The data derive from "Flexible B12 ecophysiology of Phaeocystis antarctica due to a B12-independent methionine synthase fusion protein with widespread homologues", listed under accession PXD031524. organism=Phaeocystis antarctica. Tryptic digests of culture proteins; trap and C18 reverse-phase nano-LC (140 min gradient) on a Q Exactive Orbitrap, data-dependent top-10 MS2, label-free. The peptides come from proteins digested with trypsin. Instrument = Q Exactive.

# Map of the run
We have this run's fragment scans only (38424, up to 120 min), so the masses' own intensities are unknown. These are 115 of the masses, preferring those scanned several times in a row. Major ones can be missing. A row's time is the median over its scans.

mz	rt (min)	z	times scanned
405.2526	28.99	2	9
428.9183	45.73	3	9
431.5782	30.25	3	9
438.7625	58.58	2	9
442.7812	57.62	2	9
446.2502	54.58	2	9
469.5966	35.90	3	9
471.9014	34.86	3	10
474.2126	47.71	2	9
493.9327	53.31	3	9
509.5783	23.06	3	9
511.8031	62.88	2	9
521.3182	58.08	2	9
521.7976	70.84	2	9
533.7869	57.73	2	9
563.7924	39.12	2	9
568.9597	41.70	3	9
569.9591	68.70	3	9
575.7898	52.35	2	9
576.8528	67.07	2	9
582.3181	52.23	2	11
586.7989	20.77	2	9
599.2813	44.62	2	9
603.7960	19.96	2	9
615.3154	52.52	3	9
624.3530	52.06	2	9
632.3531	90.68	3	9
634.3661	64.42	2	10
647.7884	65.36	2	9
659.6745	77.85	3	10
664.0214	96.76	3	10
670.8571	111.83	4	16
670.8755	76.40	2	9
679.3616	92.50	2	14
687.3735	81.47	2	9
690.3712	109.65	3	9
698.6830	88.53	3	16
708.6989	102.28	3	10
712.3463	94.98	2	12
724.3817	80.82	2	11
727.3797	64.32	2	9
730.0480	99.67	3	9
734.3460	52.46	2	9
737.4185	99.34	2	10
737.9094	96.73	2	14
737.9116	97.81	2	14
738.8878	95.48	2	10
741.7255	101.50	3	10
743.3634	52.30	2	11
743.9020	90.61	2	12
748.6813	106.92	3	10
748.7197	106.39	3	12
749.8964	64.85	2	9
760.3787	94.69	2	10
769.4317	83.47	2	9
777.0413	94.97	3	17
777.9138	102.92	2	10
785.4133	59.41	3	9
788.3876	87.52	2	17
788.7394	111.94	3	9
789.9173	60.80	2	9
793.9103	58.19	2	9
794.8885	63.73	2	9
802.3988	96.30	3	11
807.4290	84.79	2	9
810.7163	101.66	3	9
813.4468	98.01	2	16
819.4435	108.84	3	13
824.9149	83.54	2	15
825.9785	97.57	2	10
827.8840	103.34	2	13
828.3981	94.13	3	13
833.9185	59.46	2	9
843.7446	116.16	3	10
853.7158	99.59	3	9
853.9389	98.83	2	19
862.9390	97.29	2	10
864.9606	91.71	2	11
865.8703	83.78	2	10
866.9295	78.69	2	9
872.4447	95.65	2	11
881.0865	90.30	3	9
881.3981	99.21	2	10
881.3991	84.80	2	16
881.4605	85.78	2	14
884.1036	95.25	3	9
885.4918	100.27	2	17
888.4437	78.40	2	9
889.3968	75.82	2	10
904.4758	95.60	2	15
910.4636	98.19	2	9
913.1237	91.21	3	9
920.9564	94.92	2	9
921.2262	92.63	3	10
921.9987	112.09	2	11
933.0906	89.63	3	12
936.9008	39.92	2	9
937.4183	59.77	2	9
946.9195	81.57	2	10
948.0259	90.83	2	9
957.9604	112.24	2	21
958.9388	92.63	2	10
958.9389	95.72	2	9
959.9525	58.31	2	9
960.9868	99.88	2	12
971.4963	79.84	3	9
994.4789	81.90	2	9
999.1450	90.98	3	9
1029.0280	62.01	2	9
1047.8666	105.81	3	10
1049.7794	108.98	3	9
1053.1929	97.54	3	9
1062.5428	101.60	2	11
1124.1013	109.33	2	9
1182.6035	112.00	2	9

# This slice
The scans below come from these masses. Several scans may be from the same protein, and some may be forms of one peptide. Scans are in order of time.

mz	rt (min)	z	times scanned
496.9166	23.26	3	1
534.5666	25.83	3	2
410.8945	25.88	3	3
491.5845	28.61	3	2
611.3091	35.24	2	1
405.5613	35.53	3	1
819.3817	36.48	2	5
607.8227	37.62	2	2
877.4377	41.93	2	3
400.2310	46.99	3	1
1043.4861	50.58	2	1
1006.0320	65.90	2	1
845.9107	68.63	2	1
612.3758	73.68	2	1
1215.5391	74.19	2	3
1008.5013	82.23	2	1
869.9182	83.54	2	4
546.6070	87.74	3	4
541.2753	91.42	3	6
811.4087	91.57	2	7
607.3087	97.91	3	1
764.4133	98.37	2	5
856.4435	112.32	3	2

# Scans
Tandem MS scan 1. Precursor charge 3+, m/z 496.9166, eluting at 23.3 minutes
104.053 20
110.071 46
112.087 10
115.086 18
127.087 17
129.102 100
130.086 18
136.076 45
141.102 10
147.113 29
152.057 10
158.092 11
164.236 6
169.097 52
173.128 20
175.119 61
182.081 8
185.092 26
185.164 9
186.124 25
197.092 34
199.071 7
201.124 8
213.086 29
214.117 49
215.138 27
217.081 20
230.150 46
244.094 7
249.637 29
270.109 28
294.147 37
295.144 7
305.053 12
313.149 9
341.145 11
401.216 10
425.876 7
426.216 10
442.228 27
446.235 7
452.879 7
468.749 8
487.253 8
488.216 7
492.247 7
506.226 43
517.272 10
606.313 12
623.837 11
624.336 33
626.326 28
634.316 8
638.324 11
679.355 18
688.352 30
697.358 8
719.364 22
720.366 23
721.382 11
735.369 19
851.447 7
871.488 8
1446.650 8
Ion assignments: y1 at 147.113, y2 at 294.147, y4 at 506.226, y5 at 634.316, y6 at 735.369, y12(3+) at 425.876, b2 at 214.117, y1-H2O at 129.102, y1-NH3 at 130.086, y2-CH4SO at 230.150, y4-CH4SO at 442.228, y4-H2O at 488.216, y8-CH4SO at 871.488, b2-NH3 at 197.092, a2 at 186.124, int(DGA) at 244.094, int(PDG) at 270.109, int(PDGA) at 341.145, Imm-M at 104.053
First choice: VNPDGASLTKPDM[Oxidation]K (high)

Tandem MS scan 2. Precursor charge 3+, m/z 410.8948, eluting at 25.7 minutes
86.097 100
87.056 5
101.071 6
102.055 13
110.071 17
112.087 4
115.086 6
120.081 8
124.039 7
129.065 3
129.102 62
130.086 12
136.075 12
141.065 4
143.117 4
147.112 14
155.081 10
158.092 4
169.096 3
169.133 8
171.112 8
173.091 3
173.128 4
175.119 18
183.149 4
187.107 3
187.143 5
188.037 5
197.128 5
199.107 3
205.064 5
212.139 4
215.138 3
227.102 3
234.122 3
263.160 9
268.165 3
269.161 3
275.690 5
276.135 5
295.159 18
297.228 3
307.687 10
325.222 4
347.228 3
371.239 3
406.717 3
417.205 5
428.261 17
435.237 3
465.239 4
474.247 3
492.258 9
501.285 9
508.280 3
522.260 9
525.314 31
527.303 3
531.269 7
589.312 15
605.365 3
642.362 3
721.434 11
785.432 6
Ion assignments: y1 at 175.119, y3 at 435.237, y4 at 492.258, y5 at 589.312, y5(2+) at 295.159, y7 at 785.432, b2 at 171.112, b6 at 642.362, y1-NH3 at 158.092, y3-CH4SO at 371.239, y4-CH4SO at 428.261, y4-H2O at 474.247, y5-CH4SO at 525.314, y5-CH4SO(2+) at 263.160, y7-CH4SO at 721.434, a2 at 143.117, int(PGI) at 268.165, int(KPV) at 325.222, Imm-L/I at 86.097, Imm-R-NH3 at 112.087
First choice: LGM[Oxidation]KPVPGIM[Oxidation]R (very high)

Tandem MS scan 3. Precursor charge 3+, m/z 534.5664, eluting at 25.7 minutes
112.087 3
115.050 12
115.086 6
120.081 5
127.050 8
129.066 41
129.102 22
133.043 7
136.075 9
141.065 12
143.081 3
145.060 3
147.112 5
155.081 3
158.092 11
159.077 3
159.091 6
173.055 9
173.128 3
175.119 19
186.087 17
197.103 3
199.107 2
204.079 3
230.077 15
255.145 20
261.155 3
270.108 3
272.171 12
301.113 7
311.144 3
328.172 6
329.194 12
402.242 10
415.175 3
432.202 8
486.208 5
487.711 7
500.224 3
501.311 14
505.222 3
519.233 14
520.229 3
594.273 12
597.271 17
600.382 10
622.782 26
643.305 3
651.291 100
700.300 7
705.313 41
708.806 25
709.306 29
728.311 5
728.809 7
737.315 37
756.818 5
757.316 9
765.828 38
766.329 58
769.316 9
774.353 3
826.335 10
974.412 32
Ion assignments: y1 at 175.119, y2 at 272.171, y3 at 432.202, y4 at 519.233, y5 at 705.313, y8 at 974.412, y8(2+) at 487.711, y10(2+) at 594.273, y11(2+) at 622.782, y12(2+) at 651.291, y13(2+) at 708.806, y14(2+) at 737.315, y15(2+) at 765.828, b2 at 129.066, b3 at 186.087, b4 at 301.113, y2-NH3 at 255.145, y3-NH3 at 415.175, y14-H2O(2+) at 728.311, y14-NH3(2+) at 728.809, y15-H2O(2+) at 756.818, y15-NH3(2+) at 757.316, a3 at 158.092, int(GG) at 115.050, int(GD-CO) at 145.060, int(PG) at 155.081, int(GD) at 173.055, int(GGD) at 230.077, int(PGD) at 270.108, int(GGGR) at 328.172, Imm-R-NH3 at 112.087, Imm-C(cam) at 133.043, Imm-W at 159.091, y13(2+) M+1 at 709.306, y15(2+) M+1 at 766.329
First choice: AGGDGGGRPGDWSC[Carbamidomethyl]PR (very high)

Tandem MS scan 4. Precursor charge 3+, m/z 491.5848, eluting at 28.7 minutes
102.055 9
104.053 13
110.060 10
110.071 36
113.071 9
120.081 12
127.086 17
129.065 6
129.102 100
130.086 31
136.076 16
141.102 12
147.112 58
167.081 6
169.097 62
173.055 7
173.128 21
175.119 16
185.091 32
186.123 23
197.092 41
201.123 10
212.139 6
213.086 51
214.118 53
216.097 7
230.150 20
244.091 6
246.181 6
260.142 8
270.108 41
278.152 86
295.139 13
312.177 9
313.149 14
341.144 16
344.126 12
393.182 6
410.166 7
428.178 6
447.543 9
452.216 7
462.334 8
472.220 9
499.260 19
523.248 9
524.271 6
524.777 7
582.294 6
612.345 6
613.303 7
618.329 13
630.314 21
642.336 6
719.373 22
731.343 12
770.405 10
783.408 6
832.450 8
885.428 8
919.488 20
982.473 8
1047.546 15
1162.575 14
Relative to scan 1, the neutral mass is about 16.00 Da lighter. Recurring here: that scan's b2 and y1. Shifted by that mass: scan 1's y2 to 278.152, y5 to 618.329, y6 to 719.373.
Ion assignments: y1 at 147.112, y2 at 278.152, y3 at 393.182, y3(2+) at 197.092, y5 at 618.329, y6 at 719.373, y7 at 832.450, y8 at 919.488, y10 at 1047.546, y10(2+) at 524.271, y11 at 1162.575, y12(2+) at 630.314, b2 at 214.118, y1-H2O at 129.102, y1-NH3 at 130.086, y2-H2O at 260.142, y4-H2O at 472.220, a2 at 186.123, int(GAS) at 216.097, int(DGA) at 244.091, int(PDG) at 270.108, int(PDGA) at 341.144, int(PDM) at 344.126, int(PDGAS) at 428.178, Imm-M at 104.053, y10(2+) M+1 at 524.777
First choice: VNPDGASLTKPDMK (very high)

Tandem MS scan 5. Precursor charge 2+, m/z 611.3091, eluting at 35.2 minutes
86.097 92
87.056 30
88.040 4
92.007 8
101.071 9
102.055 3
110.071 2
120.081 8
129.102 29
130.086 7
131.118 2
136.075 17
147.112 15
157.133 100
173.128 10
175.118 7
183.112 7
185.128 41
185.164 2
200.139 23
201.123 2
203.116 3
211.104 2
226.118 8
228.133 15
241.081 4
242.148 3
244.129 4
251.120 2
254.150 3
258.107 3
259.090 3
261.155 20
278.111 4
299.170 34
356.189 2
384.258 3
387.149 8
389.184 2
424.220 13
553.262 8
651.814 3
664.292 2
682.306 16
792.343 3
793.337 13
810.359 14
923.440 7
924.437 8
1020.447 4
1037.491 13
Ion assignments: y1 at 147.112, y2 at 261.155, y3 at 424.220, y4 at 553.262, y5 at 682.306, y6 at 810.359, y7 at 923.440, y8 at 1037.491, b2 at 185.128, b3 at 299.170, y1-H2O at 129.102, y1-NH3 at 130.086, y2-NH3 at 244.129, y5-H2O at 664.292, y6-H2O at 792.343, y6-NH3 at 793.337, y8-NH3 at 1020.447, a2 at 157.133, int(LN-CO) at 200.139, int(LN) at 228.133, int(EE-H2O) at 241.081, int(LQ) at 242.148, int(QE) at 258.107, int(EE) at 259.090, int(YN) at 278.111, int(NLQ) at 356.189, int(QEE) at 387.149, Imm-L/I at 86.097, Imm-N at 87.056, Imm-Q at 101.071, Imm-E at 102.055, Imm-Y at 136.075
First choice: ALNLQEEYNK (very high)

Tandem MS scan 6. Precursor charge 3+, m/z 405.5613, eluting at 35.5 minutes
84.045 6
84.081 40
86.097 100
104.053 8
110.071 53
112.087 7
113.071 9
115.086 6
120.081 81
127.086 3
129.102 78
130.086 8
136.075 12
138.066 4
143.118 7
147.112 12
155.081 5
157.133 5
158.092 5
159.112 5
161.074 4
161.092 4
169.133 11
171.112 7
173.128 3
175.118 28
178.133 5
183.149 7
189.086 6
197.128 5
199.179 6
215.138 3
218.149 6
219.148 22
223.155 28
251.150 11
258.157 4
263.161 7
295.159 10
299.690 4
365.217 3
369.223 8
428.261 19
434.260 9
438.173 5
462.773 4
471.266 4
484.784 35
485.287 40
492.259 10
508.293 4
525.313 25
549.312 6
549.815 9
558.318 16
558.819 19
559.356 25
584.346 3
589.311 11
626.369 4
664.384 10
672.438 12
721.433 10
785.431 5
Relative to scan 2, the neutral mass is about 16.00 Da lighter. Shared peaks include that scan's b2, y1, y4, y5, y5(2+) and y7. Moved by the same mass: that scan's b6 to 626.369.
Ion assignments: y1 at 175.118, y4 at 492.259, y5 at 589.311, y5(2+) at 295.159, y7 at 785.431, b2 at 171.112, b6 at 626.369, y1-NH3 at 158.092, y2-CH4SO at 258.157, y4-CH4SO at 428.261, y5-CH4SO at 525.313, y5-CH4SO(2+) at 263.161, y7-CH4SO at 721.433, a2 at 143.118, Imm-K-NH3 at 84.081, Imm-L/I at 86.097, Imm-M at 104.053, Imm-R-NH3 at 112.087
First choice: LGMKPVPGIM[Oxidation]R (very high)

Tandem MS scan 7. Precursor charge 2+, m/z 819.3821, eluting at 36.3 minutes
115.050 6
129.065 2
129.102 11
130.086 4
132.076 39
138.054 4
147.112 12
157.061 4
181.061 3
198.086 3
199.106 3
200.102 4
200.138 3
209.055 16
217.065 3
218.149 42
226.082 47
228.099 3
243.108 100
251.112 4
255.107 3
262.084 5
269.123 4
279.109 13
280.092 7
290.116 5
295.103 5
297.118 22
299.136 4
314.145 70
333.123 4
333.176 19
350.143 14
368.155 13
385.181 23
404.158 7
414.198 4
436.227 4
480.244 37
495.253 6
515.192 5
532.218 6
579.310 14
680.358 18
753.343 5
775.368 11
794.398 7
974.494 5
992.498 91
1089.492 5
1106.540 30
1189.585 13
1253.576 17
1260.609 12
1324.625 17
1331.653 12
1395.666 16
Ion assignments: none
First choice: not identified

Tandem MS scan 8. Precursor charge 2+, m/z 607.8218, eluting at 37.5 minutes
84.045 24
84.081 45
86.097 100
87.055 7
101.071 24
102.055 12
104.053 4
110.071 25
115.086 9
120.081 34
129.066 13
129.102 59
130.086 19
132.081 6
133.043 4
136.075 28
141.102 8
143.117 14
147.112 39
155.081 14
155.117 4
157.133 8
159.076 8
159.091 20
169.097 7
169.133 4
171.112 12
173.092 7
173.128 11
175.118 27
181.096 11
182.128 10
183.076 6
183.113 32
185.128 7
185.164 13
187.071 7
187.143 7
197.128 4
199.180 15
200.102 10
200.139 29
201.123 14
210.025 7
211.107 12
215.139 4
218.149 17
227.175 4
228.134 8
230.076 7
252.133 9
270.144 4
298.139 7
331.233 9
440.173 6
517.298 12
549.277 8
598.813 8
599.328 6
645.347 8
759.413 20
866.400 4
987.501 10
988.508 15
Ion assignments: y1 at 147.112, y2 at 218.149, y3 at 331.233, y5 at 517.298, y6 at 645.347, y9 at 987.501, b2 at 228.134, y1-H2O at 129.102, y1-NH3 at 130.086, y2-NH3 at 201.123, b2-NH3 at 211.107, b4-NH3 at 440.173, b8-H2O at 866.400, a1 at 101.071, a2 at 200.139, precursor-H2O(2+) at 598.813, Imm-Q-NH3 at 84.045, Imm-K-NH3 at 84.081, Imm-L/I at 86.097, Imm-N at 87.055
First choice: QVDNLQADLAK (very high)

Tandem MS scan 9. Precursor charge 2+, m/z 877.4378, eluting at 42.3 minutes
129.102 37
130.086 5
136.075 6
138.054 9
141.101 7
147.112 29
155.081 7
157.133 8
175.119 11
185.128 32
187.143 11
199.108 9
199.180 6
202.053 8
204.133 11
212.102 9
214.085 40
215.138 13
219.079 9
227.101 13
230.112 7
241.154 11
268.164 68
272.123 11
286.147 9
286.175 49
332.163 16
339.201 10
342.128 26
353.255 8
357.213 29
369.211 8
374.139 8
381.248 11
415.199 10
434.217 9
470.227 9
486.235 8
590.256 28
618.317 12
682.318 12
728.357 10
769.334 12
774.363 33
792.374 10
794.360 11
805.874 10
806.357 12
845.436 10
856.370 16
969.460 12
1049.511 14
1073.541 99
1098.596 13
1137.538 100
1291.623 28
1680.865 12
Ion assignments: none
First choice: unidentified

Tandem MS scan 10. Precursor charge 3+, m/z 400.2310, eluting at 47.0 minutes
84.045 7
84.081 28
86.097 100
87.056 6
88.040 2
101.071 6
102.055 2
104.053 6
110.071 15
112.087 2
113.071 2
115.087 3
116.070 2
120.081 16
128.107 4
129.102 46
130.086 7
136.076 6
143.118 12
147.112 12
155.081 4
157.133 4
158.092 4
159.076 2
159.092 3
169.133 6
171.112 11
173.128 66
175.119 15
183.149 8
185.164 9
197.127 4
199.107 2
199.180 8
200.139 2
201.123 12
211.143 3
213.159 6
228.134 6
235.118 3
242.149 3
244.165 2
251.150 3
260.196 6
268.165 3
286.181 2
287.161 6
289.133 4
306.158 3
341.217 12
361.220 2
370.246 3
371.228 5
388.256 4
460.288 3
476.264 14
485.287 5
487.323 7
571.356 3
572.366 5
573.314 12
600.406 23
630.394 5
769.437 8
Against scan 6, this peptide measures about 15.99 Da lighter. Shared peaks include that scan's b2 and y1. Shifted by that mass, divided by the ion's charge: scan 6's y4 to 476.264, y5 to 573.314, y5(2+) to 287.161, y7 to 769.437.
Ion assignments: y1 at 175.119, y2 at 306.158, y4 at 476.264, y5 at 573.314, y5(2+) at 287.161, y7 at 769.437, b2 at 171.112, y1-NH3 at 158.092, y2-NH3 at 289.133, a2 at 143.118, int(PGI) at 268.165, Imm-K-NH3 at 84.081, Imm-L/I at 86.097, Imm-M at 104.053, Imm-R-NH3 at 112.087
First choice: LGMKPVPGIMR (very high)

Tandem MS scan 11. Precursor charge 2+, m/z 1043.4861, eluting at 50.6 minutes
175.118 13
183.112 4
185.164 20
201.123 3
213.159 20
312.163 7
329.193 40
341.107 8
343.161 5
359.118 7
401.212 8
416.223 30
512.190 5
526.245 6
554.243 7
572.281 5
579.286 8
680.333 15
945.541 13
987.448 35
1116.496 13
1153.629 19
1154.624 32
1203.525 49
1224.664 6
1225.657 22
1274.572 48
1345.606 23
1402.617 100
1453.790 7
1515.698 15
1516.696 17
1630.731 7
Ion assignments: y1 at 175.118, y3 at 329.193, y4 at 416.223, y5 at 579.286, y6 at 680.333, y9 at 987.448, y10 at 1116.496, y11 at 1203.525, y13 at 1345.606, y14 at 1402.617, y15 at 1515.698, b2 at 213.159, y3-NH3 at 312.163, b5-NH3 at 554.243, a2 at 185.164, int(EDN-H2O) at 341.107, int(DNL) at 343.161, int(EDN) at 359.118, y15 M+1 at 1516.696
First choice: LVEDNLGAASESGYTYSPGR (very high)

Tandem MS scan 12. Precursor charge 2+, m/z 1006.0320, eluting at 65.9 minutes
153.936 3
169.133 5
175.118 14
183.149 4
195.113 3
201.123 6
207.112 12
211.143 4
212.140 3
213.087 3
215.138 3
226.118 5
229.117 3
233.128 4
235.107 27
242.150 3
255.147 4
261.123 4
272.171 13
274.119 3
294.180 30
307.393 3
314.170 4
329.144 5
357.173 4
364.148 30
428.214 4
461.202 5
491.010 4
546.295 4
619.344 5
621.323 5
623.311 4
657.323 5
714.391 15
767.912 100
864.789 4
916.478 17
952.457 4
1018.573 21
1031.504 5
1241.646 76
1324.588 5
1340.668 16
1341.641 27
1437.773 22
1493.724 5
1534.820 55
Ion assignments: y1 at 175.118, y7 at 714.391, y9 at 916.478, y10 at 1031.504, y12 at 1241.646, y12(2+) at 621.323, y14 at 1437.773, y15 at 1534.820, y15(2+) at 767.912, b2 at 235.107, b3 at 364.148, a2 at 207.112, int(LP-CO) at 183.149, int(PP) at 195.113, int(ID-CO) at 201.123, int(LP) at 211.143, int(PQ) at 226.118, int(ID) at 229.117, int(PPV) at 294.180, int(AEL) at 314.170, int(TTPQ) at 428.214, int(PPVPID) at 619.344
First choice: YAELPPVPIDTTPQATAAR (very high)

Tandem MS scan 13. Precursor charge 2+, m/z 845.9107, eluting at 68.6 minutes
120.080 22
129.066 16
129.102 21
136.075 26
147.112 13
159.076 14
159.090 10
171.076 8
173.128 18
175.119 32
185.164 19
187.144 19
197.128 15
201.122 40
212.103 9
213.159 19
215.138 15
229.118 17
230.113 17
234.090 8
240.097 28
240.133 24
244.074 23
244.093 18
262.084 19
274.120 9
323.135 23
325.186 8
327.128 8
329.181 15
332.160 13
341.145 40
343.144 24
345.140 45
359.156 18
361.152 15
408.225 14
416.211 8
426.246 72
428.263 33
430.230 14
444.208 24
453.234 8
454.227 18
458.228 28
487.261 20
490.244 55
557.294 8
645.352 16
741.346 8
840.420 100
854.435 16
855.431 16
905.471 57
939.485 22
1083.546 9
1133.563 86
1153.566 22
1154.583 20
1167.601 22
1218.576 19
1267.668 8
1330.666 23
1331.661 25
Ion assignments: y1 at 175.119, y4 at 428.263, y8 at 840.420, y9 at 939.485, y11 at 1167.601, y12 at 1330.666, b2 at 262.084, b3 at 361.152, b2-H2O at 244.074, b3-H2O at 343.144, a2 at 234.090, Imm-Y at 136.075, y12 M+1 at 1331.661
First choice: C[Carbamidomethyl]TVYDLVPAEDGVPR (very high)

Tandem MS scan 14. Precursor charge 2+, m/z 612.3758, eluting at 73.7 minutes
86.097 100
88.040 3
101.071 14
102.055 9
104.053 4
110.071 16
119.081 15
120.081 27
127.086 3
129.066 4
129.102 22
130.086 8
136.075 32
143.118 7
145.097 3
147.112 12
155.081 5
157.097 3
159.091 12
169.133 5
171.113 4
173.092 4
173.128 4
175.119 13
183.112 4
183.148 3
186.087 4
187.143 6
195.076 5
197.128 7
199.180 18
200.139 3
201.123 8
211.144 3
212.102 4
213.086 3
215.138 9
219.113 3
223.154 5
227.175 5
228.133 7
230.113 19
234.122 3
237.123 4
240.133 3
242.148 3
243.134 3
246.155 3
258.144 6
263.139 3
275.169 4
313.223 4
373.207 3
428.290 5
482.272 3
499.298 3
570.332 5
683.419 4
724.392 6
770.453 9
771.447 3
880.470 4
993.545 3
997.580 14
Ion assignments: y1 at 175.119, y4 at 499.298, y5 at 570.332, y6 at 683.419, y7 at 770.453, y10 at 997.580, b2 at 227.175, y4-NH3 at 482.272, a2 at 199.180, int(LGG) at 228.133, int(GLS-H2O) at 240.133, int(GLS) at 258.144, Imm-L/I at 86.097
First choice: ILGGLSIAPNLR (very high)

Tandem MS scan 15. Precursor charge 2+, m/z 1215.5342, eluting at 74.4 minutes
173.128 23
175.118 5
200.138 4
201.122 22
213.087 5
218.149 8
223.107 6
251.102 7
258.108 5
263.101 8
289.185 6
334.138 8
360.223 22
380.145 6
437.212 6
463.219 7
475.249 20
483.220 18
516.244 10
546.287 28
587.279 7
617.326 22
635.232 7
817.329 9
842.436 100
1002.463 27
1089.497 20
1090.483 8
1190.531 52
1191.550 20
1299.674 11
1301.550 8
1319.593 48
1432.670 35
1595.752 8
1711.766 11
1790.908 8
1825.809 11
Ion assignments: y2 at 218.149, y3 at 289.185, y4 at 360.223, y5 at 475.249, y6 at 546.287, y7 at 617.326, y10 at 842.436, y11 at 1002.463, y12 at 1089.497, y13 at 1190.531, y14 at 1319.593, y15 at 1432.670, y16 at 1595.752, y18 at 1825.809, b2 at 201.122, b4 at 463.219, y2-H2O at 200.138, b5-H2O at 516.244, b6-H2O at 587.279, b8-H2O at 817.329, a2 at 173.128, int(DAA) at 258.108, int(FD) at 263.101, int(FDA) at 334.138, int(PGAAAD) at 483.220
First choice: TVFDAADDYLETSC[Carbamidomethyl]PGAAADAAAK (high)

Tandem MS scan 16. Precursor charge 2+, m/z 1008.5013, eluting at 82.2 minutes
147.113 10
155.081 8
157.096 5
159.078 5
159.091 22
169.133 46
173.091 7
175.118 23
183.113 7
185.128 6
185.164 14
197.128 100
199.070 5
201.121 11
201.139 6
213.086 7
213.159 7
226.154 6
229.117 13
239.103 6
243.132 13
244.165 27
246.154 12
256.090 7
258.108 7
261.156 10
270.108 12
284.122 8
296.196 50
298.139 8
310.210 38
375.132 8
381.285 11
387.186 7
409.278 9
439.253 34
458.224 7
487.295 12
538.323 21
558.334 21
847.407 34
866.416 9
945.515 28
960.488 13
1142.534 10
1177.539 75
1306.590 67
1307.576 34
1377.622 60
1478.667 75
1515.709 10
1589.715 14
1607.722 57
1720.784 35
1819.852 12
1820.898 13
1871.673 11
Ion assignments: y1 at 175.118, y2 at 246.154, y5 at 487.295, y6 at 558.334, y8 at 847.407, y9 at 960.488, y11 at 1177.539, y12 at 1306.590, y13 at 1377.622, y14 at 1478.667, y15 at 1607.722, y16 at 1720.784, y17 at 1819.852, b2 at 197.128, b3 at 296.196, b4 at 409.278, b5 at 538.323, y15-H2O at 1589.715, a2 at 169.133, a4 at 381.285, int(TA-H2O) at 155.081, int(TA) at 173.091, int(AI) at 185.128, int(VL-CO) at 185.164, int(VL) at 213.159, int(LE) at 243.132, int(AEG) at 258.108, int(PVL) at 310.210, int(PVLE) at 439.253
First choice: VPVLETAEGC[Carbamidomethyl]IC[Carbamidomethyl]EAGAIAR (very high)

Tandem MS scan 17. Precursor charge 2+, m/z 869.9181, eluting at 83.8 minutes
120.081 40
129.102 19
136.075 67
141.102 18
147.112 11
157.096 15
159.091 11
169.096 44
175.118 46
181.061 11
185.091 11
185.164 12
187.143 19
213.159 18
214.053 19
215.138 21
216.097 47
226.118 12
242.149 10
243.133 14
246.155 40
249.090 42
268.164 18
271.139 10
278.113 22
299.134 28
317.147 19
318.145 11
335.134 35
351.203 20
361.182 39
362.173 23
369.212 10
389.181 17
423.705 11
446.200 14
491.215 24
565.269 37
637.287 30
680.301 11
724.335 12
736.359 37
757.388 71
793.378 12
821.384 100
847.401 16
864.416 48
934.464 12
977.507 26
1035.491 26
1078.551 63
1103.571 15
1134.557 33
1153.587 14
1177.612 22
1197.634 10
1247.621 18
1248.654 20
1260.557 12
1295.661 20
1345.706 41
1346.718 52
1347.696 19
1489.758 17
Ion assignments: y1 at 147.112, y6 at 724.335, y7 at 821.384, y8 at 934.464, b2 at 278.113, b3 at 335.134, y1-H2O at 129.102, y7-CH4SO at 757.388, Imm-F at 120.081, Imm-Y at 136.075
First choice: YNGVEIELPPFEM[Oxidation]GK (high)
Probably mixed in: SQTFSTYSDNQPAVTIQVFEGER [z=3] - y1 at 175.118, b2 at 216.097, b3 at 317.147, y3 at 361.182, y5 at 637.287, y6 at 736.359, y7 at 864.416, y8 at 977.507, y9 at 1078.551, y10 at 1177.612, y11 at 1248.654, y12 at 1345.706

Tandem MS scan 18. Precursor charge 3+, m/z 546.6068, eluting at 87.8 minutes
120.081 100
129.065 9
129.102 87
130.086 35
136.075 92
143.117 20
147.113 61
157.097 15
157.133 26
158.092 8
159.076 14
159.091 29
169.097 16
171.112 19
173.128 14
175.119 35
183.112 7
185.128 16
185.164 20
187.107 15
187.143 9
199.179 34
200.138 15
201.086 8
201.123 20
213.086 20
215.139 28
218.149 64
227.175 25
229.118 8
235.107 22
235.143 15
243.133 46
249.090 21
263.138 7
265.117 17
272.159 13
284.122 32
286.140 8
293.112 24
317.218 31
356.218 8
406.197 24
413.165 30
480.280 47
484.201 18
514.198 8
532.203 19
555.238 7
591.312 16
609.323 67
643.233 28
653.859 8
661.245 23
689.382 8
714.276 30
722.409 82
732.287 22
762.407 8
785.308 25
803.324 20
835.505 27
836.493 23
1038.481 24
Ion assignments: y1 at 147.113, y2 at 218.149, y3 at 317.218, y4 at 480.280, y5 at 609.323, y6 at 722.409, b2 at 249.090, b5 at 532.203, b6 at 661.245, b7 at 732.287, b8 at 803.324, y1-H2O at 129.102, y1-NH3 at 130.086, y2-H2O at 200.138, y2-NH3 at 201.123, y5-H2O at 591.312, b5-H2O at 514.198, b6-H2O at 643.233, b7-H2O at 714.276, b8-H2O at 785.308, int(VA-CO) at 143.117, int(AL-CO) at 157.133, int(VA) at 171.112, int(AL) at 185.128, int(LL-CO) at 199.179, int(AE) at 201.086, int(PD) at 213.086, int(LE-CO) at 215.139, int(LL) at 227.175, int(YV-CO) at 235.143, int(LE) at 243.133, int(YV) at 263.138, int(EY-CO) at 265.117, int(PDA) at 284.122, int(EY) at 293.112, int(LLE) at 356.218, int(LEY) at 406.197, int(PDAE) at 413.165, int(PDAEA) at 484.201, int(PDAEAA) at 555.238, Imm-Y at 136.075
First choice: M[Oxidation]TPDAEAALLEYVAK (very high)

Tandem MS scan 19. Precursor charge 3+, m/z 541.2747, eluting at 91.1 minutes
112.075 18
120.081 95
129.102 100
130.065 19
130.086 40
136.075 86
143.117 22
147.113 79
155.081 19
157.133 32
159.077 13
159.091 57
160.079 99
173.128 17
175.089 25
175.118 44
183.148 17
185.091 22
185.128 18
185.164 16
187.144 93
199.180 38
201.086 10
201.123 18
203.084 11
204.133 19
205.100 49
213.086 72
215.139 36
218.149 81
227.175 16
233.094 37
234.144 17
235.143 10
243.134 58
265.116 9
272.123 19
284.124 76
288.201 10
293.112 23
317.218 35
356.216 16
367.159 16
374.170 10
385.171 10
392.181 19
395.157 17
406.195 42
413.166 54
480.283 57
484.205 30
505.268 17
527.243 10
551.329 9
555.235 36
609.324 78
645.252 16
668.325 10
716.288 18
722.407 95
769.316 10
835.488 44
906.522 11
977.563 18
Relative to scan 18, this peptide measures about 16.00 Da lighter. The peaks in common include that scan's y1, y2, y3, y4, y5 and y6. Shifted by that mass: that scan's b2 to 233.094, b6 to 645.252, b7 to 716.288.
Ion assignments: y1 at 147.113, y2 at 218.149, y3 at 317.218, y4 at 480.283, y5 at 609.324, y6 at 722.407, y7 at 835.488, y8 at 906.522, y9 at 977.563, b2 at 233.094, b6 at 645.252, b7 at 716.288, y1-H2O at 129.102, y1-NH3 at 130.086, y2-NH3 at 201.123, b8-H2O at 769.316, a2 at 205.100, int(AEA) at 272.123, int(PDA) at 284.124, int(LLE) at 356.216, int(EYV-H2O) at 374.170, int(TPDA) at 385.171, int(EYV) at 392.181, int(LEY) at 406.195, int(PDAE) at 413.166, int(PDAEA) at 484.205, int(PDAEAA) at 555.235, Imm-Y at 136.075
First choice: MTPDAEAALLEYVAK (very high)

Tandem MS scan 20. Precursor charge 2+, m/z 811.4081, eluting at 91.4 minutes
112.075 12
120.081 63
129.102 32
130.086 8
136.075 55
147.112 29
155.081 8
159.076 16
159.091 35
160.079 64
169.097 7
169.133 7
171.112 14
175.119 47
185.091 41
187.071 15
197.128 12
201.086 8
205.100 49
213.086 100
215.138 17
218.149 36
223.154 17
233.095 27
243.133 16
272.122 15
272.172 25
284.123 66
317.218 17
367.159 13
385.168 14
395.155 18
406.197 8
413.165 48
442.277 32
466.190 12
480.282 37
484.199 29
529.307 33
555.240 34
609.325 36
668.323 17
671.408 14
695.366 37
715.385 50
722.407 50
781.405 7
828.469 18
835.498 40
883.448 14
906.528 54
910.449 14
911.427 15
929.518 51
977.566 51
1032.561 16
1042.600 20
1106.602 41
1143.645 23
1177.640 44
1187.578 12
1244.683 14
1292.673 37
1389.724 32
Same neutral mass as scan 19, at another charge and at about the same time. Recurring here: that scan's y2, y3, y4, y5, y6, y7, y8 and y9.
Ion assignments: y1 at 147.112, y2 at 218.149, y3 at 317.218, y4 at 480.282, y5 at 609.325, y6 at 722.407, y7 at 835.498, y8 at 906.528, y9 at 977.566, y10 at 1106.602, y11 at 1177.640, y12 at 1292.673, y13 at 1389.724, y13(2+) at 695.366, b2 at 233.095, y1-H2O at 129.102, y1-NH3 at 130.086, a2 at 205.100, int(AEA) at 272.122, int(PDA) at 284.123, int(LEY) at 406.197, int(PDAE) at 413.165, int(PDAEAA) at 555.240, Imm-Y at 136.075
First choice: MTPDAEAALLEYVAK (very high)

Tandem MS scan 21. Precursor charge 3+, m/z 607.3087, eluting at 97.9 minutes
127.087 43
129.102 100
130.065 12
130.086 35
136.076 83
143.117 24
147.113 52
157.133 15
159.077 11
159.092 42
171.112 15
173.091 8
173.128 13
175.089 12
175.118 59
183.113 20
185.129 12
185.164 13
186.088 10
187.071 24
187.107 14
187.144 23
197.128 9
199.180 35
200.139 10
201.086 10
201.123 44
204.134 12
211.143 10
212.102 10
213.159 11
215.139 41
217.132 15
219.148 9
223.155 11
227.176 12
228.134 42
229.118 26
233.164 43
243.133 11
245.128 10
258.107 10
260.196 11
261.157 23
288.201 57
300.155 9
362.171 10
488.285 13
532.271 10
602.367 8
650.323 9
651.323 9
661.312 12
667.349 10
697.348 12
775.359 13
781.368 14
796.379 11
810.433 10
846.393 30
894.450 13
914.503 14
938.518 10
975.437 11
Ion assignments: y1 at 175.118, y2 at 288.201, y4 at 532.271, y5 at 661.312, y6 at 775.359, y7 at 846.393, y8 at 975.437, b2 at 261.157, b5 at 488.285, a2 at 233.164, int(LGG) at 228.134
First choice: LFLGGLPFEANEEDIR (very high)

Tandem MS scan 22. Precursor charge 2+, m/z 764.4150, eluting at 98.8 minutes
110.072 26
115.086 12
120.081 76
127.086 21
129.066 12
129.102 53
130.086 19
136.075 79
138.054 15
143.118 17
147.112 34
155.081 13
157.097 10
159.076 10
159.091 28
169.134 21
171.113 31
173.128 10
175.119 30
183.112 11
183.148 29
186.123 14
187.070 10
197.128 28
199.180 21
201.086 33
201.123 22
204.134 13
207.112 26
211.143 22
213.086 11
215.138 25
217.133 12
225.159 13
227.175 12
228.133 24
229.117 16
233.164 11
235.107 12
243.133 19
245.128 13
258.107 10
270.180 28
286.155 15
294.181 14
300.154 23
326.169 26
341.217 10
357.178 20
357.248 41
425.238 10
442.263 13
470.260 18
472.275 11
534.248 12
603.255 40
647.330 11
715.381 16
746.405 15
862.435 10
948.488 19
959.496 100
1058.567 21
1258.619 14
Ion assignments: y1 at 147.112, y3 at 357.248, y4 at 472.275, y6 at 715.381, y7 at 862.435, y8 at 959.496, y9 at 1058.567, b2 at 171.113, b3 at 270.180, b4 at 341.217, b5 at 470.260, y1-H2O at 129.102, y1-NH3 at 130.086, a2 at 143.118, a5 at 442.263, int(GVA) at 228.133, int(VAE) at 300.154, int(EVP) at 326.169, int(GVAE) at 357.178, int(PFGWD) at 603.255, Imm-F at 120.081, Imm-W at 159.091
First choice: LGVAEVPFGWDPIK (very high)

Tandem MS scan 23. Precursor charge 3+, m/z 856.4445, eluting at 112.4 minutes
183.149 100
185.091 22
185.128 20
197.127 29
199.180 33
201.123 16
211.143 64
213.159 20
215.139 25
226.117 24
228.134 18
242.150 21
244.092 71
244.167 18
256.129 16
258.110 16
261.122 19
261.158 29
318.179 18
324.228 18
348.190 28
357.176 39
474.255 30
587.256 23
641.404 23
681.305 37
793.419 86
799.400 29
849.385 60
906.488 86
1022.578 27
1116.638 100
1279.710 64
Ion assignments: y2 at 261.158, y3 at 348.190, y7 at 793.419, y10 at 1116.638, y11 at 1279.710, b2 at 244.092, b3 at 357.176, b7 at 799.400, int(PI-CO) at 183.149, int(PV) at 197.127, int(PI) at 211.143, int(LV) at 213.159, int(IQ) at 242.150, int(YP) at 261.122, int(LGF) at 318.179, int(PIL) at 324.228, int(PILGFI) at 641.404
First choice: NELVM[Oxidation]PVGM[Oxidation]WVYPILGFIQSNK (high)

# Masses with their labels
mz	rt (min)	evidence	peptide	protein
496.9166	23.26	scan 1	VNPDGASLTKPDM[Oxidation]K	Uncharacterized protein (A0A7S0HI29)
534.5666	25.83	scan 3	AGGDGGGRPGDWSC[Carbamidomethyl]PR	RRM domain-containing protein (A0A7S0F5R5)
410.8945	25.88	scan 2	LGM[Oxidation]KPVPGIM[Oxidation]R	NAC-A/B domain-containing protein (A0A7S0I6J4)
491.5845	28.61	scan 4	VNPDGASLTKPDMK	Uncharacterized protein (A0A7S0HI29)
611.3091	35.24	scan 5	ALNLQEEYNK	cbbX
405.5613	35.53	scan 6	LGMKPVPGIM[Oxidation]R	NAC-A/B domain-containing protein (A0A7S0I6J4)
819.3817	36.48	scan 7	not assigned	-
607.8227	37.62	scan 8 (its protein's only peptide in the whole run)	QVDNLQADLAK	Uncharacterized protein (A0A7S0NC65) (rests on one peptide)
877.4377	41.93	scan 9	not assigned	-
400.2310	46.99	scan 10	LGMKPVPGIMR	NAC-A/B domain-containing protein (A0A7S0I6J4)
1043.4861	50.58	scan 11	LVEDNLGAASESGYTYSPGR	Uncharacterized protein (A0A7S0HI29)
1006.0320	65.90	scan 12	YAELPPVPIDTTPQATAAR	Uncharacterized protein (A0A7S0DVM9)
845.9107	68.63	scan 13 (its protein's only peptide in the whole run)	C[Carbamidomethyl]TVYDLVPAEDGVPR	Tudor domain-containing protein (A0A7S0I494) (rests on one peptide)
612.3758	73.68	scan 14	ILGGLSIAPNLR	Adenylyl-sulfate kinase (A0A7S0HQZ9)
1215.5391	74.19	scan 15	TVFDAADDYLETSC[Carbamidomethyl]PGAAADAAAK	Apple domain-containing protein (A0A7S0E404)
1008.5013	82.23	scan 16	VPVLETAEGC[Carbamidomethyl]IC[Carbamidomethyl]EAGAIAR	Elongation factor 1-gamma (A0A7S0E794)
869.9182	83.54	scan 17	YNGVEIELPPFEM[Oxidation]GK	Elongation factor 1-gamma (A0A7S0E794)
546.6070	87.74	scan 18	M[Oxidation]TPDAEAALLEYVAK	cbbX
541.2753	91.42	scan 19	MTPDAEAALLEYVAK	cbbX
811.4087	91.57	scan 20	MTPDAEAALLEYVAK	cbbX
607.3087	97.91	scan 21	LFLGGLPFEANEEDIR	RRM domain-containing protein (A0A7S0F5R5)
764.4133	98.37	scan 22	LGVAEVPFGWDPIK	Uncharacterized protein (A0A7S0HI29)
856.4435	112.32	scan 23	NELVM[Oxidation]PVGM[Oxidation]WVYPILGFIQSNK	Elongation factor 1-gamma (A0A7S0E794)

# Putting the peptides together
- Scans 1, 4, 11 and 22: 3 peptides of Uncharacterized protein (PANT1444_LOCUS7932, A0A7S0HI29). These scans cover residues 9-28 and 153-180 of its 281 residues.
- Scans 3 and 21: 2 peptides of RRM domain-containing protein (PANT1444_LOCUS16000, A0A7S0F5R5). These scans cover residues 39-54 and 119-134 of its 317 residues.
- Scans 5, 18, 19 and 20: 2 peptides of CbbX (cbbX, G9FI56). These scans cover residues 2-11 and 218-232 of its 290 residues.
- Scans 16, 17 and 23: 3 peptides of Elongation factor 1-gamma (PANT1444_LOCUS3421, A0A7S0E794). These scans cover residues 21-35, 51-69 and 100-121 of its 296 residues.